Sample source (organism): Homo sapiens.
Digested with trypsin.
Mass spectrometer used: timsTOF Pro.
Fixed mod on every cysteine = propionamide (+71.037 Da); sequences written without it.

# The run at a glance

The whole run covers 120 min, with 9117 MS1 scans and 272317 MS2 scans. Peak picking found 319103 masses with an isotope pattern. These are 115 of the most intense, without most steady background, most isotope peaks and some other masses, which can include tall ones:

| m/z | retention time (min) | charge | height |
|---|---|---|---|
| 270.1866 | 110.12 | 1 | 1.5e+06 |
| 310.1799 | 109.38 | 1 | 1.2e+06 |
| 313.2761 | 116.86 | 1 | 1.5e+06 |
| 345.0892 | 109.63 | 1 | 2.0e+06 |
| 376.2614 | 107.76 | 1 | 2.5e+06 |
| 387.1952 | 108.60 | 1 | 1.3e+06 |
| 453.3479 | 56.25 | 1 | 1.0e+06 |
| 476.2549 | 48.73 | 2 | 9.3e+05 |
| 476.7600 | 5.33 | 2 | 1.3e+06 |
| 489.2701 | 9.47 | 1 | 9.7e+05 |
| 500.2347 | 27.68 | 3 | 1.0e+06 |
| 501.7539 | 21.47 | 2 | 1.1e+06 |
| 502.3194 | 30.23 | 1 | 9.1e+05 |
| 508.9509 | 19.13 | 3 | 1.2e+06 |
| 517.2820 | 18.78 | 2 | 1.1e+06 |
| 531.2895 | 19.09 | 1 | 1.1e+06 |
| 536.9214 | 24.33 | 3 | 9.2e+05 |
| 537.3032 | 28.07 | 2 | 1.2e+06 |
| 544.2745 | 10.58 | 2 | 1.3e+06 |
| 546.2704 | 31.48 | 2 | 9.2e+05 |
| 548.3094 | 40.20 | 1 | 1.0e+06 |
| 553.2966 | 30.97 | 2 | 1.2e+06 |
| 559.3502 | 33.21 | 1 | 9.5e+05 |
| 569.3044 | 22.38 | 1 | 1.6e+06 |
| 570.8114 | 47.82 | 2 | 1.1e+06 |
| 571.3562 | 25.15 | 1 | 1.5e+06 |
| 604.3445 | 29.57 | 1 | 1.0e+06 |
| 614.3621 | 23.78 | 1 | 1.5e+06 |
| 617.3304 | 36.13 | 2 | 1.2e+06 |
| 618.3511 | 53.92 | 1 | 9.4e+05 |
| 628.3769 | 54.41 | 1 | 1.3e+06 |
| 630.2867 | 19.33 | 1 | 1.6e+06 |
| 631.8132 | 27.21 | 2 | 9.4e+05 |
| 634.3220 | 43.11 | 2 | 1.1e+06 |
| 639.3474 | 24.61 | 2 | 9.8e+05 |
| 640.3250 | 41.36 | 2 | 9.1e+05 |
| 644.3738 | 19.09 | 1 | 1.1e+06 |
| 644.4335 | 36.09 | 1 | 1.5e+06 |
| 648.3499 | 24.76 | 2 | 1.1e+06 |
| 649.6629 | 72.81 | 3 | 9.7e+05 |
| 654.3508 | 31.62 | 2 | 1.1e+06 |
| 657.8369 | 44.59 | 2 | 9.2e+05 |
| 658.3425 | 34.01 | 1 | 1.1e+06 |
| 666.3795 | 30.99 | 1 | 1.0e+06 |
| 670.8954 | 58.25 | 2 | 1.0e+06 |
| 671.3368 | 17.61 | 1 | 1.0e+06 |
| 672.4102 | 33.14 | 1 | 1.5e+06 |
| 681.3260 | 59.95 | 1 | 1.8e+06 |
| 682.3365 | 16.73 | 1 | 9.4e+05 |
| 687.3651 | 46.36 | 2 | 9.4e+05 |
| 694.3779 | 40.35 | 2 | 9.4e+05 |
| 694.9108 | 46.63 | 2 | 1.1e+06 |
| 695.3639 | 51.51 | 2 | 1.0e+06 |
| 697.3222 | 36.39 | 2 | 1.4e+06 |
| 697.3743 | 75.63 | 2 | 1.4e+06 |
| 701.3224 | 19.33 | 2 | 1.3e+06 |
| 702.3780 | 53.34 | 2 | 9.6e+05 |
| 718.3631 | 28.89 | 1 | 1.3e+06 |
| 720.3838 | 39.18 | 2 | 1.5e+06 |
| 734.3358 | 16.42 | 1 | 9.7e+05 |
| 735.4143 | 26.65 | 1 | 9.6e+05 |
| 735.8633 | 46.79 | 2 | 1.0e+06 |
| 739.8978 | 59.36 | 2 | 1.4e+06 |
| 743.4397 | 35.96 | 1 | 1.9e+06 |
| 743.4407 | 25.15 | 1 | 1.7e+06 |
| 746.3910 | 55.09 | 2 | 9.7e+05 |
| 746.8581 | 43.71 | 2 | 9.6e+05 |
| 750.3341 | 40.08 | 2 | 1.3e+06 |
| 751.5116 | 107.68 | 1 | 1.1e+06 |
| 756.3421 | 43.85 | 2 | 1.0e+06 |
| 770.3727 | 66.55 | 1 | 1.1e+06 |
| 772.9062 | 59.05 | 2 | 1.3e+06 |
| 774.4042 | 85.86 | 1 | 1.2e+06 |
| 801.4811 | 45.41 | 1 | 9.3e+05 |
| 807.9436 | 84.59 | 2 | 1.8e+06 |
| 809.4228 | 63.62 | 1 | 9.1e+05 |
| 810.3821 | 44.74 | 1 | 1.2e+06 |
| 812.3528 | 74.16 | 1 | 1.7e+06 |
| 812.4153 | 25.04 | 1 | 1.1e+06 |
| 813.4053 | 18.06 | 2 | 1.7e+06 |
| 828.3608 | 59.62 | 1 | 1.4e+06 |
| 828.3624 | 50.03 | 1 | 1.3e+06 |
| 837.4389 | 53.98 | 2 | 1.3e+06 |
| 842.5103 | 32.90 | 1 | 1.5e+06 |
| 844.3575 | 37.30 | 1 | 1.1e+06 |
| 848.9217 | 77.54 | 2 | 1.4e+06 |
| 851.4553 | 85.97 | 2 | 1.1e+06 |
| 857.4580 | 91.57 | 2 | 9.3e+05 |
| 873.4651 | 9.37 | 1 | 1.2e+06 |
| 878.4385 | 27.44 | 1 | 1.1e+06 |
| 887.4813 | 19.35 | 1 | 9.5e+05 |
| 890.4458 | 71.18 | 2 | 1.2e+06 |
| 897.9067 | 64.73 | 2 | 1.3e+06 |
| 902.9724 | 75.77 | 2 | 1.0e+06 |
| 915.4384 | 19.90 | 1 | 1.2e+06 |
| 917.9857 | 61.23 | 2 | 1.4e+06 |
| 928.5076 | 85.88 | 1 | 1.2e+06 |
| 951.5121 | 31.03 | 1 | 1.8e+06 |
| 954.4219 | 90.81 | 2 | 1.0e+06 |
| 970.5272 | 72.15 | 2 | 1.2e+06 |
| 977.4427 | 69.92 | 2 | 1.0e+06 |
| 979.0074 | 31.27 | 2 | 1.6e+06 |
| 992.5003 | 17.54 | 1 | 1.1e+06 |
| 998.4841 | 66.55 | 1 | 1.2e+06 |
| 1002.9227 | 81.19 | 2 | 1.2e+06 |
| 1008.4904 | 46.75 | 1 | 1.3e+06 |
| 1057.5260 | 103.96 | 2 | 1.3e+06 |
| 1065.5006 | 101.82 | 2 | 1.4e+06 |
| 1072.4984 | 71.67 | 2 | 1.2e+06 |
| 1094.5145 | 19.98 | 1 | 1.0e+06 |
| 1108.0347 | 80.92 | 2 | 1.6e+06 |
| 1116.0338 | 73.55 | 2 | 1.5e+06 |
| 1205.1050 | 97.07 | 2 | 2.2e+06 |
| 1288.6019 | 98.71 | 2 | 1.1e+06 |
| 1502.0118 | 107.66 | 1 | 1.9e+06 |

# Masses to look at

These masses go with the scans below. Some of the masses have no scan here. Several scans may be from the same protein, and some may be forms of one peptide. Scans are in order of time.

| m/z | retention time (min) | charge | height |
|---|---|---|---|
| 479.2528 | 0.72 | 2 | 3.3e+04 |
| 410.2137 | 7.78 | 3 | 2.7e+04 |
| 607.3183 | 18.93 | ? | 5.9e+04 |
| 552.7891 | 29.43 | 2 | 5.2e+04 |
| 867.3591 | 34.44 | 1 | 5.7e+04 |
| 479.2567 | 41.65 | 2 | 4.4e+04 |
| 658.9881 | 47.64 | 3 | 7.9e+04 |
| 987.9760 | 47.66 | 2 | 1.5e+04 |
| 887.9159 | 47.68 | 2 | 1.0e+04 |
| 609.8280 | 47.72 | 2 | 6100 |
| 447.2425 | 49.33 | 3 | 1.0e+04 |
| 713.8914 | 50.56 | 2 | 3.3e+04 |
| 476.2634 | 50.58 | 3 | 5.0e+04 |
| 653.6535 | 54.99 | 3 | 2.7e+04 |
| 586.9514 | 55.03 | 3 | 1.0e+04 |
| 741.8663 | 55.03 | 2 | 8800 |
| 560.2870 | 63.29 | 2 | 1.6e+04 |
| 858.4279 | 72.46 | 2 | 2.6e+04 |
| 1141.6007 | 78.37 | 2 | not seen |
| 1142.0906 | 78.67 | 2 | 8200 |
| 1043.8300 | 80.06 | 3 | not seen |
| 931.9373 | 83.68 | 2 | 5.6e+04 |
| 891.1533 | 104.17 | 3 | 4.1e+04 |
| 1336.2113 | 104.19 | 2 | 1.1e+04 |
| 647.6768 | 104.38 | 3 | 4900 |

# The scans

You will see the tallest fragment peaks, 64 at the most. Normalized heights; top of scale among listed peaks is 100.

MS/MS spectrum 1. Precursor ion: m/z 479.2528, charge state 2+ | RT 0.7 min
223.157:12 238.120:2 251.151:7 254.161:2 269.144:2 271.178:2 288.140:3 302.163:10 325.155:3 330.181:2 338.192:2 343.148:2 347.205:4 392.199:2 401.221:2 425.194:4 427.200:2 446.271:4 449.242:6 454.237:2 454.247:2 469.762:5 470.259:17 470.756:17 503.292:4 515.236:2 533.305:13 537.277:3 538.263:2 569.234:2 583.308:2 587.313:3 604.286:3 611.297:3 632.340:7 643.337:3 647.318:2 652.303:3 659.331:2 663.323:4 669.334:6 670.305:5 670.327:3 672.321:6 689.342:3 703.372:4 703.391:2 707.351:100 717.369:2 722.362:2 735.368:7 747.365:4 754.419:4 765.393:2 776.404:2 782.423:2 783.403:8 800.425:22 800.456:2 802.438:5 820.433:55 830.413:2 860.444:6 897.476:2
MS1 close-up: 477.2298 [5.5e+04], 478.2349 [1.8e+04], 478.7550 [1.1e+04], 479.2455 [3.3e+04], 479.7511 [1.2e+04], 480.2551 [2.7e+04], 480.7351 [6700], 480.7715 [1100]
Rank 1: HLCSVATR
Assignment confidence: high, 99%
Close rivals: -
Source protein: AP-2 complex subunit alpha-1 (AP2A1, O95782)
Matched peaks: a2 223.157 | b2 251.151 | internal-LC 288.140 | y3-NH3 330.181 | y3 347.205 | b7²⁺ 392.199 | b3 425.194 | y4 446.271 | y5 533.305 | b5 611.297 | y6-H2O 689.342 | y6 707.351 | y7 820.433

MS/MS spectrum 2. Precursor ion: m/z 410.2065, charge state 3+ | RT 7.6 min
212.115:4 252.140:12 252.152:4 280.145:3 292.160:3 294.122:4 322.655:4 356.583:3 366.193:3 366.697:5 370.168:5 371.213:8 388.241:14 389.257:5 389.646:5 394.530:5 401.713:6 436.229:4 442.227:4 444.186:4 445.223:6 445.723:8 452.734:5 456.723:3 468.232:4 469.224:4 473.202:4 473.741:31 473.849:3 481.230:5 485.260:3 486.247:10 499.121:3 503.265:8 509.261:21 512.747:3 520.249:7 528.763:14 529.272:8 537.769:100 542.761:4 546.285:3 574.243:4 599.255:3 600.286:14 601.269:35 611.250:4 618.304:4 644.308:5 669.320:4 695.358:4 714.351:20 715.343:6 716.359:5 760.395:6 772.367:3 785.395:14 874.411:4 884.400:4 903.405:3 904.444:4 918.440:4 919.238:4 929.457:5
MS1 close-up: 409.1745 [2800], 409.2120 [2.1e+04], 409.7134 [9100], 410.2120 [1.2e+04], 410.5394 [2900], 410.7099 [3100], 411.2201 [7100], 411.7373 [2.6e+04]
Rank 1: GPGAGSALDDGRR
Assignment confidence: high, 99%
Close rivals: -
Source protein: AP-2 complex subunit alpha-1 (AP2A1, O95782)
Matched peaks: y4²⁺ 252.140 | y6²⁺ 366.193 | y3-NH3 371.213 | y3 388.241 | y7²⁺ 401.713 | y8-H2O²⁺ 436.229 | internal-DDGR 444.186 | y8²⁺ 445.223 | y9²⁺ 473.741 | y4-H2O 485.260 | y4-NH3 486.247 | y4 503.265 | y10²⁺ 509.261 | y11-H2O²⁺ 528.763 | y11²⁺ 537.769 | y5-H2O 600.286 | y5-NH3 601.269 | y5 618.304 | y6-NH3 714.351 | y7-NH3 785.395 | y9-NH3 929.457

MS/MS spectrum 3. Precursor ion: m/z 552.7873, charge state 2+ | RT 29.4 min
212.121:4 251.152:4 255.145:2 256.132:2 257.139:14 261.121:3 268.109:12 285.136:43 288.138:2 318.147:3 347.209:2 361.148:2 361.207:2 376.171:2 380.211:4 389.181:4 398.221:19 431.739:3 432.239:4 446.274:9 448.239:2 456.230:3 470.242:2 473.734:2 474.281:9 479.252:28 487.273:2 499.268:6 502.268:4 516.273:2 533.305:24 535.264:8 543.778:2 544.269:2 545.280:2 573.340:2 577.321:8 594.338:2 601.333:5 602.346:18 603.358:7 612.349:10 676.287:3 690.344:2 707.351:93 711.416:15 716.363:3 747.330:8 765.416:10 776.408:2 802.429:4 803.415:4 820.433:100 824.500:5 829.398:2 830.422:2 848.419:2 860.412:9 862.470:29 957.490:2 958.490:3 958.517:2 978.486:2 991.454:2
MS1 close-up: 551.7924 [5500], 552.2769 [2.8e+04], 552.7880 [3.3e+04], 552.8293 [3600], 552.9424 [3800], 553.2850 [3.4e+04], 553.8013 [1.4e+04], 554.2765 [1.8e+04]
Compared with scan 1, the neutral mass is about 147.07 Da heavier. Recurring here: scan 1's y3, y4, y5, y6 and y7. Shifted by that mass: scan 1's b2 to 398.221 (b3 here).
Rank 1: FHLCSVATR
Assignment confidence: high, 99%
Close rivals: -
Source protein: AP-2 complex subunit alpha-1 (AP2A1, O95782)
Matched peaks: internal-HL 251.152 | a2 257.139 | b2 285.136 | internal-LC 288.138 | y3 347.209 | b3-H2O 380.211 | b3 398.221 | y4 446.274 | y8-H2O²⁺ 470.242 | y8²⁺ 479.252 | y5-NH3 516.273 | y5 533.305 | prec-H2O²⁺ 543.778 | prec-NH3²⁺ 544.269 | y6 707.351 | y7-H2O 802.429 | y7-NH3 803.415 | y7 820.433 | b7 829.398 | y8 957.490 | y8 M+1 958.490

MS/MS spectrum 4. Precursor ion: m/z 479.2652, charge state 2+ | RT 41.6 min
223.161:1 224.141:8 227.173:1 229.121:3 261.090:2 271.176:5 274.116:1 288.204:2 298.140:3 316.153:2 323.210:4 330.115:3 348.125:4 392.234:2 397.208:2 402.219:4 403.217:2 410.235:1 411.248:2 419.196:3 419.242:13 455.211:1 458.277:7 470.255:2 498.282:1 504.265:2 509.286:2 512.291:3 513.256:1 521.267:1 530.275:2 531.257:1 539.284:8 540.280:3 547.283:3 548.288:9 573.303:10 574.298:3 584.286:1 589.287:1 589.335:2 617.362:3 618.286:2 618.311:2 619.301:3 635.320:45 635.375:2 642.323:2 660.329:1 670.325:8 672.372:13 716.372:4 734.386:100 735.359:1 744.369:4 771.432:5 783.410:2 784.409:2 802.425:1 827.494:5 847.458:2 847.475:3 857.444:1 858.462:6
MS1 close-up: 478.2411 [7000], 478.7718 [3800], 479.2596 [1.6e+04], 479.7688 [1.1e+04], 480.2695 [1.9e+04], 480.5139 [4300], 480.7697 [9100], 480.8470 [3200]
Rank 1: not identified

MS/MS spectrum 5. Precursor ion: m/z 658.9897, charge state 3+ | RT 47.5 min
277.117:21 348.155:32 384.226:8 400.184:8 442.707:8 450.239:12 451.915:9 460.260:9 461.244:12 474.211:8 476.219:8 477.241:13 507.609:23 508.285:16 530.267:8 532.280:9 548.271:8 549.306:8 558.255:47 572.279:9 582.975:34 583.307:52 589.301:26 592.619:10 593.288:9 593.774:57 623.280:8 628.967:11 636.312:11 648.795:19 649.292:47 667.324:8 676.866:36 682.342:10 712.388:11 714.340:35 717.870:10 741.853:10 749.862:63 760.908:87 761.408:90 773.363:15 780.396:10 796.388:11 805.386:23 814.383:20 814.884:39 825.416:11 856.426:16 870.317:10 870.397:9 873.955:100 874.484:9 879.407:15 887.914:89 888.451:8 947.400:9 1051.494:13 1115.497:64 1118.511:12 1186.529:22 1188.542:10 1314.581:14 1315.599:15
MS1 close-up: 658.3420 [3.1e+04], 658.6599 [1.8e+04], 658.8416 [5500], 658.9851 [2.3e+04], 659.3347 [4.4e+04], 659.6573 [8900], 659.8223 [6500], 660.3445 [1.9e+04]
Rank 1: TVFEALQAPACHENM(+15.99)VK
Assignment confidence: high, 99%
Close rivals: -
Source protein: AP-2 complex subunit alpha-1 (AP2A1, O95782)
Matched peaks: internal-FE 277.117 | internal-FEA 348.155 | internal-ALQA 384.226 | internal-FEAL 461.244 | y7²⁺ 474.211 | b4 477.241 | b5-H2O 530.267 | b5 548.271 | y9²⁺ 558.255 | y10²⁺ 593.774 | y5 636.312 | y11-H2O²⁺ 648.795 | y11-NH3²⁺ 649.292 | y12-CH4SO²⁺ 682.342 | y12²⁺ 714.340 | y13²⁺ 749.862 | y6 773.363 | y14-H2O²⁺ 805.386 | y14²⁺ 814.383 | y14²⁺ M+1 814.884 | y15-NH3²⁺ 879.407 | y15²⁺ 887.914 | y7 947.400 | y9-CH4SO 1051.494 | y9 1115.497 | y10 1186.529 | y11 1314.581

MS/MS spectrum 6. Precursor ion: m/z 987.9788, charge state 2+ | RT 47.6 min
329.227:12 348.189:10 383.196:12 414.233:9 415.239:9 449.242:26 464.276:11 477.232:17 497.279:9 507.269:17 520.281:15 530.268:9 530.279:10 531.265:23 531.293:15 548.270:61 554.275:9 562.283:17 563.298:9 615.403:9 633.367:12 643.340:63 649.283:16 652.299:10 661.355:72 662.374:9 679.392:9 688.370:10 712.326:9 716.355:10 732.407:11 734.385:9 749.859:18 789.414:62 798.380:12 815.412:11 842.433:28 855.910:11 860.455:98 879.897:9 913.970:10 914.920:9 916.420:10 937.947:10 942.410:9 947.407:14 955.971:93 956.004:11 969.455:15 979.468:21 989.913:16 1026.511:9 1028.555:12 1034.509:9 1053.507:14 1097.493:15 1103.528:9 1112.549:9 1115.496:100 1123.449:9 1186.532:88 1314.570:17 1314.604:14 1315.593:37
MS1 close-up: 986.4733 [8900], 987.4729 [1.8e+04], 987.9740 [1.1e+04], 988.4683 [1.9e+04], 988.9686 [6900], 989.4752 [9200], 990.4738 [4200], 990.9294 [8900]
The same neutral mass as scan 5, at another charge and at about the same time. Recurring here: that scan's b4, b5, y7, y9, y10, y11 and y13²⁺.
Rank 1: TVFEALQAPACHENM(+15.99)VK
Assignment confidence: high, 99%
Close rivals: -
Source protein: AP-2 complex subunit alpha-1 (AP2A1, O95782)
Matched peaks: b3 348.189 | a4 449.242 | b4 477.232 | b5 548.270 | b6-H2O 643.340 | y11-NH3²⁺ 649.283 | b6 661.355 | y13²⁺ 749.859 | b7 789.414 | b8-H2O 842.433 | b8 860.455 | b16²⁺ 914.920 | y7 947.407 | prec-CH4SO²⁺ 955.971 | prec-NH3²⁺ 979.468 | y9-H2O 1097.493 | y9 1115.496 | y10 1186.532 | y11 1314.604

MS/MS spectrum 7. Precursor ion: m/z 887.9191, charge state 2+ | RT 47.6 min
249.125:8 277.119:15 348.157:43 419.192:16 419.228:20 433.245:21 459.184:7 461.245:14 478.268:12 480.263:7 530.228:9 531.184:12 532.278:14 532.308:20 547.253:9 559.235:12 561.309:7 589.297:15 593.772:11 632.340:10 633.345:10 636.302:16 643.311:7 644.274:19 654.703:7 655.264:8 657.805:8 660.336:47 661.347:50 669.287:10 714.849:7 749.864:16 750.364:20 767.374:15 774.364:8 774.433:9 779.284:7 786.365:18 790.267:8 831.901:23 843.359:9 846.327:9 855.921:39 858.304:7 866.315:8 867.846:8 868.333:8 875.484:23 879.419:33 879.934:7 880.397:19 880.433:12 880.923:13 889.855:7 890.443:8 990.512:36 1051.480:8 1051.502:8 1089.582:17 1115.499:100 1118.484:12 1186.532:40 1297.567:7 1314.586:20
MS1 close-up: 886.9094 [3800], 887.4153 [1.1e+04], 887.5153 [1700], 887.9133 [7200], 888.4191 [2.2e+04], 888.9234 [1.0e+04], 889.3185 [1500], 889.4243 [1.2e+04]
Compared with scan 6, this peptide measures about 200.12 Da lighter. The two peak together, so the shorter may have broken off the longer in the ion source. The peaks in common include scan 6's y9, y10, y11 and y13²⁺. Shifted by that mass: scan 6's b4 to 277.119 (b2 here), b5 to 348.157 (b3 here), b6 to 461.245 (b4 here), b7 to 589.297 (b5 here), b8 to 660.336 (b6 here).
Rank 1: FEALQAPACHENM(+15.99)VK
Assignment confidence: fairly high, 90%
Close rivals: -
Source protein: AP-2 complex subunit alpha-1 (AP2A1, O95782)
Matched peaks: a2 249.125 | b2 277.119 | b3 348.157 | a4 433.245 | b4 461.245 | b5 589.297 | y10²⁺ 593.772 | a6 632.340 | y5 636.302 | b6-NH3 643.311 | y11²⁺ 657.805 | b6 660.336 | y13²⁺ 749.864 | y13²⁺ M+1 750.364 | prec-CH4SO²⁺ 855.921 | y9-CH4SO 1051.502 | y9 1115.499 | y10 1186.532 | y11-NH3 1297.567 | y11 1314.586

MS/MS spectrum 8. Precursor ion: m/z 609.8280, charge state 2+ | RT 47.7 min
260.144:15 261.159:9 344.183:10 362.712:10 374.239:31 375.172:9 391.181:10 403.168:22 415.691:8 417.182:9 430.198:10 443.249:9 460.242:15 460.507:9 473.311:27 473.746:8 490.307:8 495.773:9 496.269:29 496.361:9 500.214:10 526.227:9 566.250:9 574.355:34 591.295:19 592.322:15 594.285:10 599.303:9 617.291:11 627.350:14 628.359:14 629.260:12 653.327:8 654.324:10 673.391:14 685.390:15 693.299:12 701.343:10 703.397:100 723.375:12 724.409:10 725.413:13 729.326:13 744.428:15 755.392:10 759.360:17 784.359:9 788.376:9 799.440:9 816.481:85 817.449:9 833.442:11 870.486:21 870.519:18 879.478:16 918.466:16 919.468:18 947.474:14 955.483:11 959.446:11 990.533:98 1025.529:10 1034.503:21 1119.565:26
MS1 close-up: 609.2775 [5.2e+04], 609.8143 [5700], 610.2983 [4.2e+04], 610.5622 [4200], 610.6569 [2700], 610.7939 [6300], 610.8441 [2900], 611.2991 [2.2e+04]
Rank 1: VECLETVLNK
Assignment confidence: high, 99%
Close rivals: -
Source protein: AP-2 complex subunit alpha-1 (AP2A1, O95782)
Matched peaks: y2 261.159 | internal-LET 344.183 | y3 374.239 | a3 375.172 | b3 403.168 | internal-ECL 417.182 | internal-LETV 443.249 | y4 473.311 | y8²⁺ 495.773 | y5 574.355 | y6-H2O 685.390 | y6 703.397 | y7-NH3 799.440 | y7 816.481 | y8 990.533 | y9 1119.565

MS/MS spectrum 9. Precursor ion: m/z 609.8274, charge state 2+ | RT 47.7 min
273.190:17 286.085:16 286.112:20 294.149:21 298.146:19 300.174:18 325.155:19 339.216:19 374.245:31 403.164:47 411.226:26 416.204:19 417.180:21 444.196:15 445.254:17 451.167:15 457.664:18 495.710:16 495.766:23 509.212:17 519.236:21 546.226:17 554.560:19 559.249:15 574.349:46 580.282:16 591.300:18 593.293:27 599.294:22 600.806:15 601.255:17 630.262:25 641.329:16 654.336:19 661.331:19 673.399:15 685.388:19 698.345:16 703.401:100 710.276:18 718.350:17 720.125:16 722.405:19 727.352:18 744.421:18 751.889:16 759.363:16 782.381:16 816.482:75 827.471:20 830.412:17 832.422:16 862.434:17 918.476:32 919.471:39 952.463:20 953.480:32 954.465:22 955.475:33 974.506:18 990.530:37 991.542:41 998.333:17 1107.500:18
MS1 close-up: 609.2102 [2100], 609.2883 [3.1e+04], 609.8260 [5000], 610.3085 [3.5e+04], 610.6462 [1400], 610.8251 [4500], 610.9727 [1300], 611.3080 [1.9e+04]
The same precursor as scan 8 and at about the same time. Shared peaks include scan 8's b3, y3, y5, y6, y7, y8 and y8²⁺.
Rank 1: VECLETVLNK
Assignment confidence: high, 99%
Close rivals: -
Source protein: AP-2 complex subunit alpha-1 (AP2A1, O95782)
Matched peaks: y3 374.245 | b3 403.164 | internal-ECL 417.180 | y8²⁺ 495.766 | internal-ECLE 546.226 | y5 574.349 | y6-H2O 685.388 | y6 703.401 | y7 816.482 | y8 990.530

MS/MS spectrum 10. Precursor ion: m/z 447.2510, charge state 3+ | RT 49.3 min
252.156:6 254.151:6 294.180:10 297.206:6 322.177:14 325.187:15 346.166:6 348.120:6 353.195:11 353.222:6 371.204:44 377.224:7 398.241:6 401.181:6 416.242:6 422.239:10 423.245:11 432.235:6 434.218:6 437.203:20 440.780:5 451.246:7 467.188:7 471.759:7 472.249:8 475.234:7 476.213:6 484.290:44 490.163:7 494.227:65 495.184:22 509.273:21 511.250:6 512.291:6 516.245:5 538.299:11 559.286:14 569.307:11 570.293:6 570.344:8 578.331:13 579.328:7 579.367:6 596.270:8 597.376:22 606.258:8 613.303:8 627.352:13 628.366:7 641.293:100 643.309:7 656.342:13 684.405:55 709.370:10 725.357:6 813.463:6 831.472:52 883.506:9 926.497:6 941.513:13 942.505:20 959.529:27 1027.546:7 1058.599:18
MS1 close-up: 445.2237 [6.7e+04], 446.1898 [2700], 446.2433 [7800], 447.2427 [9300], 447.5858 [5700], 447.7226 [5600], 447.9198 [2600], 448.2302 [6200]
Rank 1: SPPVQFSLLHSK
Assignment confidence: high, 99%
Close rivals: -
Source protein: AP-2 complex subunit alpha-1 (AP2A1, O95782)
Matched peaks: a3 254.151 | internal-PPV 294.180 | internal-PVQ 325.187 | y3-H2O 353.195 | y3 371.204 | y7²⁺ 416.242 | internal-PPVQ 422.239 | y8-NH3²⁺ 471.759 | y4 484.290 | b5 509.273 | internal-PVQFS 559.286 | internal-PPVQF 569.307 | y10²⁺ 578.331 | y5-H2O 579.367 | y5 597.376 | b6 656.342 | y6 684.405 | b7-H2O 725.357 | y7-H2O 813.463 | y7 831.472 | y8-H2O 941.513 | y8-NH3 942.505 | y8 959.529 | y9 1058.599

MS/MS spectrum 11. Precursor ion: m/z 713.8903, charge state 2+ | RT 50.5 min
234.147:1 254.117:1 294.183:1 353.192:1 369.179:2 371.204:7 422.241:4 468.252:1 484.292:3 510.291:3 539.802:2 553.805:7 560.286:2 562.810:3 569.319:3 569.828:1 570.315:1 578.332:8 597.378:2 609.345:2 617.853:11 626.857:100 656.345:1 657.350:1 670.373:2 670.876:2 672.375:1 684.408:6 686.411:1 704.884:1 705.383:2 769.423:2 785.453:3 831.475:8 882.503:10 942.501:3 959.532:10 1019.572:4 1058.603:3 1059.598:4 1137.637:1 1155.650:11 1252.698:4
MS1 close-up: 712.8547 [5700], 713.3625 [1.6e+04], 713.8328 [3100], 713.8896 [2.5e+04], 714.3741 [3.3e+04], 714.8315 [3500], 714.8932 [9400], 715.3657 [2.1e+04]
Against scan 10, this peptide measures about 87.03 Da heavier. Recurring here: that scan's y3, y4, y5, y6, y7, y8, y9 and y10²⁺.
Rank 1: SSPPVQFSLLHSK
Assignment confidence: high, 99%
Close rivals: -
Source protein: AP-2 complex subunit alpha-1 (AP2A1, O95782)
Matched peaks: y2 234.147 | b3-H2O 254.117 | internal-PPV 294.183 | y3-H2O 353.192 | b4 369.179 | y3 371.204 | internal-PPVQ 422.241 | b5 468.252 | y4 484.292 | y10-H2O²⁺ 569.319 | y10-NH3²⁺ 569.828 | y10²⁺ 578.332 | y5 597.378 | y11-H2O²⁺ 617.853 | y11²⁺ 626.857 | internal-PPVQFS 656.345 | y12²⁺ 670.373 | y12²⁺ M+1 670.876 | internal-PVQFSL 672.375 | y6 684.408 | prec-H2O²⁺ 704.884 | prec-NH3²⁺ 705.383 | y7 831.475 | y8-NH3 942.501 | y8 959.532 | y9 1058.603 | y9 M+1 1059.598 | y10-H2O 1137.637 | y10 1155.650 | y11 1252.698

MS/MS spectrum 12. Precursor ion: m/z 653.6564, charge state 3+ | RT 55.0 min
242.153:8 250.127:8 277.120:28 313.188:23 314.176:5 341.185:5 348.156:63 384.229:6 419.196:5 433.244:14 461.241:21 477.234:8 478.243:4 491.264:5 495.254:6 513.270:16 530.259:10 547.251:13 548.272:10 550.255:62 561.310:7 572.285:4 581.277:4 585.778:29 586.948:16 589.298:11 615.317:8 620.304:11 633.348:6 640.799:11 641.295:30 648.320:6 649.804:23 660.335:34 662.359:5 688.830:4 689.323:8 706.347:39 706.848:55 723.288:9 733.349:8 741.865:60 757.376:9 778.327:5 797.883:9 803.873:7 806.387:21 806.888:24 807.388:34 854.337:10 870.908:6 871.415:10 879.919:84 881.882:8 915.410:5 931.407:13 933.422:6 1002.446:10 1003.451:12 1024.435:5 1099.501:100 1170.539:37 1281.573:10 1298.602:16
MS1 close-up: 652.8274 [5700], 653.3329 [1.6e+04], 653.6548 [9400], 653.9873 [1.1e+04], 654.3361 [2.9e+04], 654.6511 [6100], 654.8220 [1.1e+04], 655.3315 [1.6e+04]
Against scan 6, this peptide measures about 16.00 Da lighter. The peaks in common include that scan's b4 and b5. Moved by the same mass, divided by the ion's charge: that scan's y7 to 931.407, y9 to 1099.501, y10 to 1170.539, y11 to 1298.602, y13²⁺ to 741.865.
Rank 1: TVFEALQAPACHENMVK
Assignment confidence: high, 99%
Close rivals: -
Source protein: AP-2 complex subunit alpha-1 (AP2A1, O95782)
Matched peaks: internal-FE 277.120 | internal-ALQ 313.188 | internal-FEA 348.156 | internal-FEAL 461.241 | b4 477.234 | y4 491.264 | b5-H2O 530.259 | b5 548.272 | y9²⁺ 550.255 | y10²⁺ 585.778 | y15³⁺ 586.948 | y5 620.304 | y11-H2O²⁺ 640.799 | y11-NH3²⁺ 641.295 | y11²⁺ 649.804 | y12²⁺ 706.347 | y12²⁺ M+1 706.848 | internal-PACHEN 723.288 | y13-NH3²⁺ 733.349 | y13²⁺ 741.865 | y6 757.376 | y14²⁺ 806.387 | y14²⁺ M+1 806.888 | y14²⁺ M+2 807.388 | y15-H2O²⁺ 870.908 | y15-NH3²⁺ 871.415 | y15²⁺ 879.919 | y7 931.407 | y8 1002.446 | y8 M+1 1003.451 | y9 1099.501 | y10 1170.539 | y11-NH3 1281.573 | y11 1298.602

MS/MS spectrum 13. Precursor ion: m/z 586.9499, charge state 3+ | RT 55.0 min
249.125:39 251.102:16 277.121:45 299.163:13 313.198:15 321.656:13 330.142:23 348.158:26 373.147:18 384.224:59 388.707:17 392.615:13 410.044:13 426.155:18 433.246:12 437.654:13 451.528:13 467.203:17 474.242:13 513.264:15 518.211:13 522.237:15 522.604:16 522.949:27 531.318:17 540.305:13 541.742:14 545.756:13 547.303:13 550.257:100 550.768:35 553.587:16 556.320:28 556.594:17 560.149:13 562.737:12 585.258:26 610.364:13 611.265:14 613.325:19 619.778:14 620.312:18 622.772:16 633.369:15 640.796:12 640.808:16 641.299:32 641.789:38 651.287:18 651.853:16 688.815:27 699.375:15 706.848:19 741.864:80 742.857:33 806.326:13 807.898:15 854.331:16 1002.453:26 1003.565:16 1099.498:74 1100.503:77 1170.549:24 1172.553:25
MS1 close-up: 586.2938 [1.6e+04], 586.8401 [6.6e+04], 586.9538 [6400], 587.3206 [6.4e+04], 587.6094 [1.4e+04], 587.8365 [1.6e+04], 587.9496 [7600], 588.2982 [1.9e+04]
Against scan 7, the neutral mass is about 16.00 Da lighter. The peaks in common include scan 7's b2 and b3. Moved by the same mass, divided by the ion's charge: that scan's y5 to 620.312, y9 to 1099.498, y10 to 1170.549, y13²⁺ to 741.864.
Rank 1: FEALQAPACHENMVK
Assignment confidence: fairly high, 90%
Close rivals: -
Source protein: AP-2 complex subunit alpha-1 (AP2A1, O95782)
Matched peaks: a2 249.125 | b2 277.121 | b3-H2O 330.142 | b3 348.158 | internal-ALQA 384.224 | y4-NH3 474.242 | y9-NH3²⁺ 541.742 | y9²⁺ 550.257 | y5 620.312 | y11-H2O²⁺ 640.796 | y11-NH3²⁺ 641.299 | y13²⁺ 741.864 | y8 1002.453 | y9 1099.498 | y9 M+1 1100.503 | y10 1170.549

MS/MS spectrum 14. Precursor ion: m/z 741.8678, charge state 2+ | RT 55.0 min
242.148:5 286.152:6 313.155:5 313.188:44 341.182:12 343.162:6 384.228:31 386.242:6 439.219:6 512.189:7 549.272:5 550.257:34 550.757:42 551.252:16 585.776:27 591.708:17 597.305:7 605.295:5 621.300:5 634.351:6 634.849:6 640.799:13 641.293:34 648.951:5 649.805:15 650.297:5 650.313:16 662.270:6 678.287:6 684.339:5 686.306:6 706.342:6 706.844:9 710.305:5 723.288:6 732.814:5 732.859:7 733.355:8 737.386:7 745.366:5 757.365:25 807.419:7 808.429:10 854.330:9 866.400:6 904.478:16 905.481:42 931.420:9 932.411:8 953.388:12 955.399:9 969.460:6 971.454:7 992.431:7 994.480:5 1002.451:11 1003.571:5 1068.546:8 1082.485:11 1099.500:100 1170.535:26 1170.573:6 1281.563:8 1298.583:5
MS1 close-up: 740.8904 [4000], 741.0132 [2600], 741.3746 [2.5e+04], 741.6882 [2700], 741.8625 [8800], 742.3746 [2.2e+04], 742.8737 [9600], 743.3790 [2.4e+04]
Against scan 13, this peptide measures about 276.11 Da lighter. The two peak together, so the shorter may have broken off the longer in the ion source. The peaks in common include that scan's y8, y9, y9²⁺ and y10.
Rank 1: ALQAPACHENMVK
Assignment confidence: high, 99%
Close rivals: -
Source protein: AP-2 complex subunit alpha-1 (AP2A1, O95782)
Matched peaks: b3 313.188 | b4 384.228 | y9²⁺ 550.257 | y9²⁺ M+1 550.757 | y10²⁺ 585.776 | y11-H2O²⁺ 640.799 | y11-NH3²⁺ 641.293 | y11²⁺ 649.805 | y12²⁺ 706.342 | y12²⁺ M+1 706.844 | internal-PACHEN 723.288 | prec-H2O²⁺ 732.859 | prec-NH3²⁺ 733.355 | y6 757.365 | y7 931.420 | y8 1002.451 | y9-NH3 1082.485 | y9 1099.500 | y10 1170.535 | y11-NH3 1281.563 | y11 1298.583

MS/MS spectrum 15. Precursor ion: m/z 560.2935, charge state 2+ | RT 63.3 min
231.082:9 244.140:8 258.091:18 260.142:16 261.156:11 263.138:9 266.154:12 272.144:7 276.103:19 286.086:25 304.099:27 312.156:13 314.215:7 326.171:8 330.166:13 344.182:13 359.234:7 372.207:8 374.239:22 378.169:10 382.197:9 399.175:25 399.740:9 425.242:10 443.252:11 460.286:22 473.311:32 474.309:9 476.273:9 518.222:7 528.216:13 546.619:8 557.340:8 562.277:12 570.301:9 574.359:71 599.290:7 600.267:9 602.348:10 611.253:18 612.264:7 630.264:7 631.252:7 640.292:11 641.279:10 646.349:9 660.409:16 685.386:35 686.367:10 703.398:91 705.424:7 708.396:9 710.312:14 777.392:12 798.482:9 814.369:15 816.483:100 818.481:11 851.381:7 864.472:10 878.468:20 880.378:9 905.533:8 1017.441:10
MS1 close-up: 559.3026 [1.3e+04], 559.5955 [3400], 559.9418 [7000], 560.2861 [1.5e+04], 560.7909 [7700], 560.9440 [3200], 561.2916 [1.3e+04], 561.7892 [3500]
Compared with scan 9, this peptide measures about 99.07 Da lighter. The peaks in common include scan 9's y3, y5, y6 and y7. Moved by the same mass: that scan's b3 to 304.099 (b2 here).
Rank 1: ECLETVLNK
Assignment confidence: high, 99%
Close rivals: -
Source protein: AP-2 complex subunit alpha-1 (AP2A1, O95782)
Matched peaks: y2 261.156 | a2 276.103 | b2-H2O 286.086 | b2 304.099 | internal-ETV-H2O 312.156 | internal-LET-H2O 326.171 | internal-ETV 330.166 | internal-LET 344.182 | y3 374.239 | b3-H2O 399.175 | y7-H2O²⁺ 399.740 | internal-LETV 443.252 | y4 473.311 | b4-H2O 528.216 | y5-NH3 557.340 | y5 574.359 | y6-H2O 685.386 | y6-NH3 686.367 | y6 703.398 | y7-H2O 798.482 | y7 816.483

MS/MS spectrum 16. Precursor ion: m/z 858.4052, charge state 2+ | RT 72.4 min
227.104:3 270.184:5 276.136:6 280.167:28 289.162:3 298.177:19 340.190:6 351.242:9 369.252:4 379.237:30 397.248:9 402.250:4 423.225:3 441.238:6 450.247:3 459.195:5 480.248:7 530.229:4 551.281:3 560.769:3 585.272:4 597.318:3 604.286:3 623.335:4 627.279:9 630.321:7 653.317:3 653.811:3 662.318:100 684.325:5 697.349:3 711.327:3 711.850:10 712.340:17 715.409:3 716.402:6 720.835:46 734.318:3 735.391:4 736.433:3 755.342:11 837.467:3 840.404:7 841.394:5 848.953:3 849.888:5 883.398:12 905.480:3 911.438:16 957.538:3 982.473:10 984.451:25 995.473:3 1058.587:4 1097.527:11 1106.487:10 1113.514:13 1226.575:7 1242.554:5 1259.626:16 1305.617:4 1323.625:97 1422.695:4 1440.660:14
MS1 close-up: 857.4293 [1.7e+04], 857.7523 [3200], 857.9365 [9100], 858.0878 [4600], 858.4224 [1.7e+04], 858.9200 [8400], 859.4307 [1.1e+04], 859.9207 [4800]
Rank 1: FQPTEMAAQDFFQR
Assignment confidence: high, 99%
Close rivals: -
Source protein: AP-2 complex subunit alpha-1 (AP2A1, O95782)
Matched peaks: b2 276.136 | y3 450.247 | internal-PTEM 459.195 | internal-PTEMA 530.229 | b5-H2O 585.272 | y4 597.318 | y5 712.340 | y12²⁺ 720.835 | b6 734.318 | y6 840.404 | prec-NH3²⁺ 849.888 | y7 911.438 | y8 982.473 | y9 1113.514 | y10 1242.554 | y12 1440.660

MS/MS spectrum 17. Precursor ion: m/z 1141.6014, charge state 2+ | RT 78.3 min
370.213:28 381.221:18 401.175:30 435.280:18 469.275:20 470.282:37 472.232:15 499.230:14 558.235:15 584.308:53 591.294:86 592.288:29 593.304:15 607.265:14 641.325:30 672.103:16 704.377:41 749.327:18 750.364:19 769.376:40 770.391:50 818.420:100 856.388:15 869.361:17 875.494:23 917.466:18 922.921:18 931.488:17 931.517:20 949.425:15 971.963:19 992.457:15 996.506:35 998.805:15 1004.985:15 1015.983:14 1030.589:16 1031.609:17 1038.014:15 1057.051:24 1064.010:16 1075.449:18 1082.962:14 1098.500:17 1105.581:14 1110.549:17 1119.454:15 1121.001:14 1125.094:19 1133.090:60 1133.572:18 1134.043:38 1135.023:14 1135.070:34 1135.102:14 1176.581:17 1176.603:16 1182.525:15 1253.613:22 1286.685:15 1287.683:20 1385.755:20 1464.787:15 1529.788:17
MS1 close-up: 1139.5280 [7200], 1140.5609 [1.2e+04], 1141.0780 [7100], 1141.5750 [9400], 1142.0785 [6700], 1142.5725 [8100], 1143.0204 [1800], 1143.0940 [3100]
Rank 1: VAAQVDGGAQVQQVLNIECLR
Assignment confidence: high, 99%
Close rivals: -
Source protein: AP-2 complex subunit alpha-1 (AP2A1, O95782)
Matched peaks: b4 370.213 | b5 469.275 | b6 584.308 | y4 591.294 | b7 641.325 | y5 704.377 | b9 769.376 | y6 818.420 | y7 931.517 | b11 996.506 | y8 1030.589 | prec-NH3²⁺ 1133.090 | y10 1286.685 | y10 M+1 1287.683 | y11 1385.755 | b15 1464.787

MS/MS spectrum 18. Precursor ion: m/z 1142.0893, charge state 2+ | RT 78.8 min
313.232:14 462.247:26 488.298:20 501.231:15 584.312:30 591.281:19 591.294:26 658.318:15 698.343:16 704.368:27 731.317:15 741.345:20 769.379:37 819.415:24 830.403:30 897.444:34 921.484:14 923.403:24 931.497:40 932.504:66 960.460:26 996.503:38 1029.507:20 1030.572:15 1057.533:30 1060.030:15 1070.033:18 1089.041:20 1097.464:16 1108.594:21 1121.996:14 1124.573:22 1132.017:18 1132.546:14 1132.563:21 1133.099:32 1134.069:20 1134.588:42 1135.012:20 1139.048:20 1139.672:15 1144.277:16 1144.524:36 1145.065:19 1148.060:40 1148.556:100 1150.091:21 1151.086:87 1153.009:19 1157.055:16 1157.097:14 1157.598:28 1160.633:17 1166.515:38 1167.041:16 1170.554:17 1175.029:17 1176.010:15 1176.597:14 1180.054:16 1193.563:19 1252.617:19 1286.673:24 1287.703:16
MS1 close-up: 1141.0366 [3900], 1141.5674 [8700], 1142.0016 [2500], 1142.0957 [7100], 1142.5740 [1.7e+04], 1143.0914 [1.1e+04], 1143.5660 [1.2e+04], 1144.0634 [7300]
Rank 1: VAAQVDGGAQVQQVLNIECLR via the M+1 peak
Assignment confidence: fairly high, 85%
Close rivals: anything else (very low, 15%)
Source protein: AP-2 complex subunit alpha-1 (AP2A1, O95782)
Matched peaks: y3 462.247 | b6 584.312 | y4 591.294 | b8 698.343 | y5 704.368 | b9 769.379 | b10 897.444 | y7 931.497 | y7 M+1 932.504 | b11 996.503 | y8 1030.572 | b12 1124.573 | prec-NH3²⁺ 1133.099 | b13 1252.617 | y10 1286.673

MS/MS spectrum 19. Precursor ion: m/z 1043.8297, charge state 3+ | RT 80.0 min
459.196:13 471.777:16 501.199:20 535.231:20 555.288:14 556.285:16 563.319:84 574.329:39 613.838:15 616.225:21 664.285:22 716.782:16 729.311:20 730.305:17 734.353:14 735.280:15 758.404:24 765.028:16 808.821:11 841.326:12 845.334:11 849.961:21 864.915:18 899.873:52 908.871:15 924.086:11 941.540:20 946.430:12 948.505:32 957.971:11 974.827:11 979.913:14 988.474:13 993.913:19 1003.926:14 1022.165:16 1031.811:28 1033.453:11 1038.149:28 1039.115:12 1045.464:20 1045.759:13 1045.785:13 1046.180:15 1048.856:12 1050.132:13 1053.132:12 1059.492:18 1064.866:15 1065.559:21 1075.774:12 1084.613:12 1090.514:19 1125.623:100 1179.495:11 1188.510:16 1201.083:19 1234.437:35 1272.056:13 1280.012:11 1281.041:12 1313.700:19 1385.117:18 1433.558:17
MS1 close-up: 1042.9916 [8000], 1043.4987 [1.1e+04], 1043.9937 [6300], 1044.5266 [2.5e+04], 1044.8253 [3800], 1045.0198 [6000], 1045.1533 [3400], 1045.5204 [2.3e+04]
Rank 1: DPSSNDIN(+0.98)GGM(+15.99)EPTPSTVSTPSPSADLLGLR
Assignment confidence: medium, 80%
Close rivals: anything else (very low, 20%)
Source protein: AP-2 complex subunit alpha-1 (AP2A1, O95782), if the peptide is right
Matched peaks: b5 501.199 | y11²⁺ 563.319 | y12²⁺ 613.838 | b6 616.225 | b7 729.311 | y9 941.540 | y19²⁺ 948.505 | prec-NH3³⁺ 1038.149 | y11 1125.623 | y24²⁺ 1201.083 | b12 1234.437 | y13 1313.700

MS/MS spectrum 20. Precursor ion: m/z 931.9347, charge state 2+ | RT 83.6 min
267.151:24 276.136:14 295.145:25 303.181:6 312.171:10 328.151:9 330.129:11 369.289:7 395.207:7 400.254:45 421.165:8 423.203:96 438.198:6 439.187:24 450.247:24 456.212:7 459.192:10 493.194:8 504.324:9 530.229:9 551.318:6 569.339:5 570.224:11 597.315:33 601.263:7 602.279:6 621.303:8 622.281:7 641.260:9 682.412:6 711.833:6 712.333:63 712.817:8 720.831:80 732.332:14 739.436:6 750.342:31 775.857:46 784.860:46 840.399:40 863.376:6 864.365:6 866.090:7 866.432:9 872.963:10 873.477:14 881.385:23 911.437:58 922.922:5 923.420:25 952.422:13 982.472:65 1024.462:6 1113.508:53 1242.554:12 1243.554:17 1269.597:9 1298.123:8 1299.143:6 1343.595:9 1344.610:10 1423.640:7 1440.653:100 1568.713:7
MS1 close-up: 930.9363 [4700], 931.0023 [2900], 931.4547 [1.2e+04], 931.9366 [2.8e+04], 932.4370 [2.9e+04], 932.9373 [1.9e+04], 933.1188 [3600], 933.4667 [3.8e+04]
Relative to scan 16, the neutral mass is about 147.06 Da heavier. The peaks in common include scan 16's y5, y6, y7, y8, y9, y10, y12 and y12²⁺. Moved by the same mass: that scan's b2 to 423.203 (b3 here), b6 to 881.385 (b7 here).
Rank 1: FFQPTEMAAQDFFQR
Assignment confidence: high, 99%
Close rivals: -
Source protein: AP-2 complex subunit alpha-1 (AP2A1, O95782)
Matched peaks: a2 267.151 | internal-FQ 276.136 | b2 295.145 | y2 303.181 | internal-PTE 328.151 | a3 395.207 | b3 423.203 | y3 450.247 | internal-QPTE 456.212 | internal-PTEM 459.192 | internal-PTEMA 530.229 | y4 597.315 | internal-PTEMAA 601.263 | b5 621.303 | y12-H2O²⁺ 711.833 | y5 712.333 | y12²⁺ 720.831 | b6-H2O 732.332 | b6 750.342 | y13-H2O²⁺ 775.857 | y13²⁺ 784.860 | y6 840.399 | b7-H2O 863.376 | b7-NH3 864.365 | b7 881.385 | y7 911.437 | prec-H2O²⁺ 922.922 | prec-NH3²⁺ 923.420 | b8 952.422 | y8 982.472 | y9 1113.508 | y10 1242.554 | y10 M+1 1243.554 | y11 1343.595 | y11 M+1 1344.610 | y12-NH3 1423.640 | y12 1440.653 | y13 1568.713

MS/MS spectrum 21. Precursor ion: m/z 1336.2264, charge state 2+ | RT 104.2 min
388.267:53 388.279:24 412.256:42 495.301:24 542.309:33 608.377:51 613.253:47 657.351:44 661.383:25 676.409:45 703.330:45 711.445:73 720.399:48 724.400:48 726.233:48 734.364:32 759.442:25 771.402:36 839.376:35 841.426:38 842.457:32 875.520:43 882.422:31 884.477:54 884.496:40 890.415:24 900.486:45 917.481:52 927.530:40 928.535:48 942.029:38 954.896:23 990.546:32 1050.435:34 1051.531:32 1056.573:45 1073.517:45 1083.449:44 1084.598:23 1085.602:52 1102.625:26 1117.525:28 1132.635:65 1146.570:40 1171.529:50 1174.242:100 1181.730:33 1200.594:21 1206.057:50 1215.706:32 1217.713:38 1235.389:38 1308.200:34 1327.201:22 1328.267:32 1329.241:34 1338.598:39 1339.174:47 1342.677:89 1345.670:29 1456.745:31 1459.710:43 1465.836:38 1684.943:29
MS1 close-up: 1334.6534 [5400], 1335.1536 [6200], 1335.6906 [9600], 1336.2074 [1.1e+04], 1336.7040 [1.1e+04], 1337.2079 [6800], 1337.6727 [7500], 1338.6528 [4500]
Rank 1: NAILFETISLIIHYDSEPNLLVR via the M+1 peak
Assignment confidence: very low, 35%
Close rivals: anything else (medium, 65%)
Source protein: AP-2 complex subunit alpha-1 (AP2A1, O95782), if the peptide is right
Matched peaks: b4 412.256 | y6 711.445 | b7-H2O 771.402 | b8-H2O 884.496 | y8 927.530 | y8 M+1 928.535 | y18²⁺ 1056.573 | b10-H2O 1084.598 | b10-NH3 1085.602 | b10 1102.625 | b11 1215.706 | prec-NH3²⁺ 1327.201 | y11 1342.677 | b13 1465.836

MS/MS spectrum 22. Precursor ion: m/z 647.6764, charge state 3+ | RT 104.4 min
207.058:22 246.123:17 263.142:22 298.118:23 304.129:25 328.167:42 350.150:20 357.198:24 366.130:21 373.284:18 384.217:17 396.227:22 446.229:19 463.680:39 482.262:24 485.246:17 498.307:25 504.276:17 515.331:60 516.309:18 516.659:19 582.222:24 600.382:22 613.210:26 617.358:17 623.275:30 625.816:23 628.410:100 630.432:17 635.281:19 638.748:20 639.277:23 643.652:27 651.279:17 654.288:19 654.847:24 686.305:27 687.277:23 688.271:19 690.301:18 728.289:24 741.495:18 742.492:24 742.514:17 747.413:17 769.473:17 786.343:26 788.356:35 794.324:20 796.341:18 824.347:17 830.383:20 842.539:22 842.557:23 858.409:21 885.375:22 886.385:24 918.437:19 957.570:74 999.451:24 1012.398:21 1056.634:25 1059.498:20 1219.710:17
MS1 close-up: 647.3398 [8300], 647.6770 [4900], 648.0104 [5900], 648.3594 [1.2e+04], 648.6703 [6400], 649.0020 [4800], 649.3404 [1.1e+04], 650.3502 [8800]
Rank 1: AVDYSWYVDTILNLIR
Assignment confidence: fairly high, 90%
Close rivals: -
Source protein: AP-2 complex subunit alpha-1 (AP2A1, O95782)
Matched peaks: internal-DYS 366.130 | y4-NH3 498.307 | y4 515.331 | y5 628.410 | y6 741.495 | y7 842.539 | b7 885.375 | b7 M+1 886.385 | y8 957.570 | y9 1056.634 | y10 1219.710

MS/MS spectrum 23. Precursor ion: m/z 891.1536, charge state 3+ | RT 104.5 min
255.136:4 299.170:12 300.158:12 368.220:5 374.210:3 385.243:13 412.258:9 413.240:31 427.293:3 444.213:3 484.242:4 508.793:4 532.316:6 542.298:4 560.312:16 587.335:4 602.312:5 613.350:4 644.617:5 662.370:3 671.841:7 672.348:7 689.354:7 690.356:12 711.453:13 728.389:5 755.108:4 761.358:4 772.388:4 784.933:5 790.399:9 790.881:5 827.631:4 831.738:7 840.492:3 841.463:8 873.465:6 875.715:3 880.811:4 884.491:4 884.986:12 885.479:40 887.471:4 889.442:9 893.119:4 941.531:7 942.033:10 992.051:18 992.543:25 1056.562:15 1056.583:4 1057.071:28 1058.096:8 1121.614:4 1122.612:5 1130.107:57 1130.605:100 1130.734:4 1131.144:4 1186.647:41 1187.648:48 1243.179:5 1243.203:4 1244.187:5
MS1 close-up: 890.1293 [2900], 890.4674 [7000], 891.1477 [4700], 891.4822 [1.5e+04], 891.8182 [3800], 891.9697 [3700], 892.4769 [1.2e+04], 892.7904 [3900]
Rank 1: N(+0.98)AILFETISLIIHYDSEPNLLVR
Assignment confidence: high, 98%
Close rivals: -
Source protein: AP-2 complex subunit alpha-1 (AP2A1, O95782)
Matched peaks: b3 300.158 | a4 385.243 | b4 413.240 | internal-ISLI 427.293 | a5 532.316 | b5-H2O 542.298 | b5 560.312 | y11²⁺ 671.841 | y11²⁺ M+1 672.348 | b6 689.354 | y6 711.453 | y12²⁺ 728.389 | b7-H2O 772.388 | y13²⁺ 784.933 | b7 790.399 | y7 840.492 | y14²⁺ 841.463 | y15²⁺ 884.986 | prec-NH3³⁺ 885.479 | y16²⁺ 941.531 | y16²⁺ M+1 942.033 | y17²⁺ 992.051 | y18²⁺ 1056.562 | y18²⁺ M+1 1057.071 | y19²⁺ 1130.107 | y19²⁺ M+1 1130.605 | y20²⁺ 1186.647 | y21²⁺ 1243.179

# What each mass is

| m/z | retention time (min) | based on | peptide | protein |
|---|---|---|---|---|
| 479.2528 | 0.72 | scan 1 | HLCSVATR | AP2A1 |
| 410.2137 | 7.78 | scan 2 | GPGAGSALDDGRR | AP2A1 |
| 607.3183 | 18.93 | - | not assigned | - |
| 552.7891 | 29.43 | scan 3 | FHLCSVATR | AP2A1 |
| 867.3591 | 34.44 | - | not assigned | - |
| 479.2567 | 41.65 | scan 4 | not assigned | - |
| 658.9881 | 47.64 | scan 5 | TVFEALQAPACHENM(+15.99)VK | AP2A1 |
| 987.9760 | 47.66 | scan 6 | TVFEALQAPACHENM(+15.99)VK | AP2A1 |
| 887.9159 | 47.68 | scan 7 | FEALQAPACHENM(+15.99)VK | AP2A1 |
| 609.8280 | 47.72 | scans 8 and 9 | VECLETVLNK | AP2A1 |
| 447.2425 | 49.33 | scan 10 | SPPVQFSLLHSK | AP2A1 |
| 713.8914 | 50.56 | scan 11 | SSPPVQFSLLHSK | AP2A1 |
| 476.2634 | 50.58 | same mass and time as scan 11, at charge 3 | SSPPVQFSLLHSK | AP2A1 |
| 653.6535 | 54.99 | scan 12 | TVFEALQAPACHENMVK | AP2A1 |
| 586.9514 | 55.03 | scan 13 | FEALQAPACHENMVK | AP2A1 |
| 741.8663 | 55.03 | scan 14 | ALQAPACHENMVK | AP2A1 |
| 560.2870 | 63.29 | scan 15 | ECLETVLNK | AP2A1 |
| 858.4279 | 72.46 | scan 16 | FQPTEMAAQDFFQR | AP2A1 |
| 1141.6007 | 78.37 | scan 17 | VAAQVDGGAQVQQVLNIECLR | AP2A1 |
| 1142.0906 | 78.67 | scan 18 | VAAQVDGGAQVQQVLNIECLR via the M+1 peak | AP2A1 |
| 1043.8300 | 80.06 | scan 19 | DPSSNDIN(+0.98)GGM(+15.99)EPTPSTVSTPSPSADLLGLR (uncertain) | AP2A1, if the peptide is right |
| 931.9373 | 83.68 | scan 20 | FFQPTEMAAQDFFQR | AP2A1 |
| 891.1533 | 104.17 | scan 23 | N(+0.98)AILFETISLIIHYDSEPNLLVR | AP2A1 |
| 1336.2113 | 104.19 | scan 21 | NAILFETISLIIHYDSEPNLLVR via the M+1 peak (only a guess) | AP2A1, if the peptide is right |
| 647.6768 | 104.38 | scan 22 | AVDYSWYVDTILNLIR | AP2A1 |

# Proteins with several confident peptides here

- Scans 1, 2, 3, 5, 6, 7, 8, 9, 10, 11, 12, 13, 14, 15, 16, 17, 18, 20, 22 and 23: 15 peptides of AP-2 complex subunit alpha-1 (AP2A1, O95782). These scans cover residues 281-290, 307-329, 436-451, 482-498, 517-538, 621-633, 812-832 and 864-878 of its 977 residues. Scans 19 and 21 may belong here too.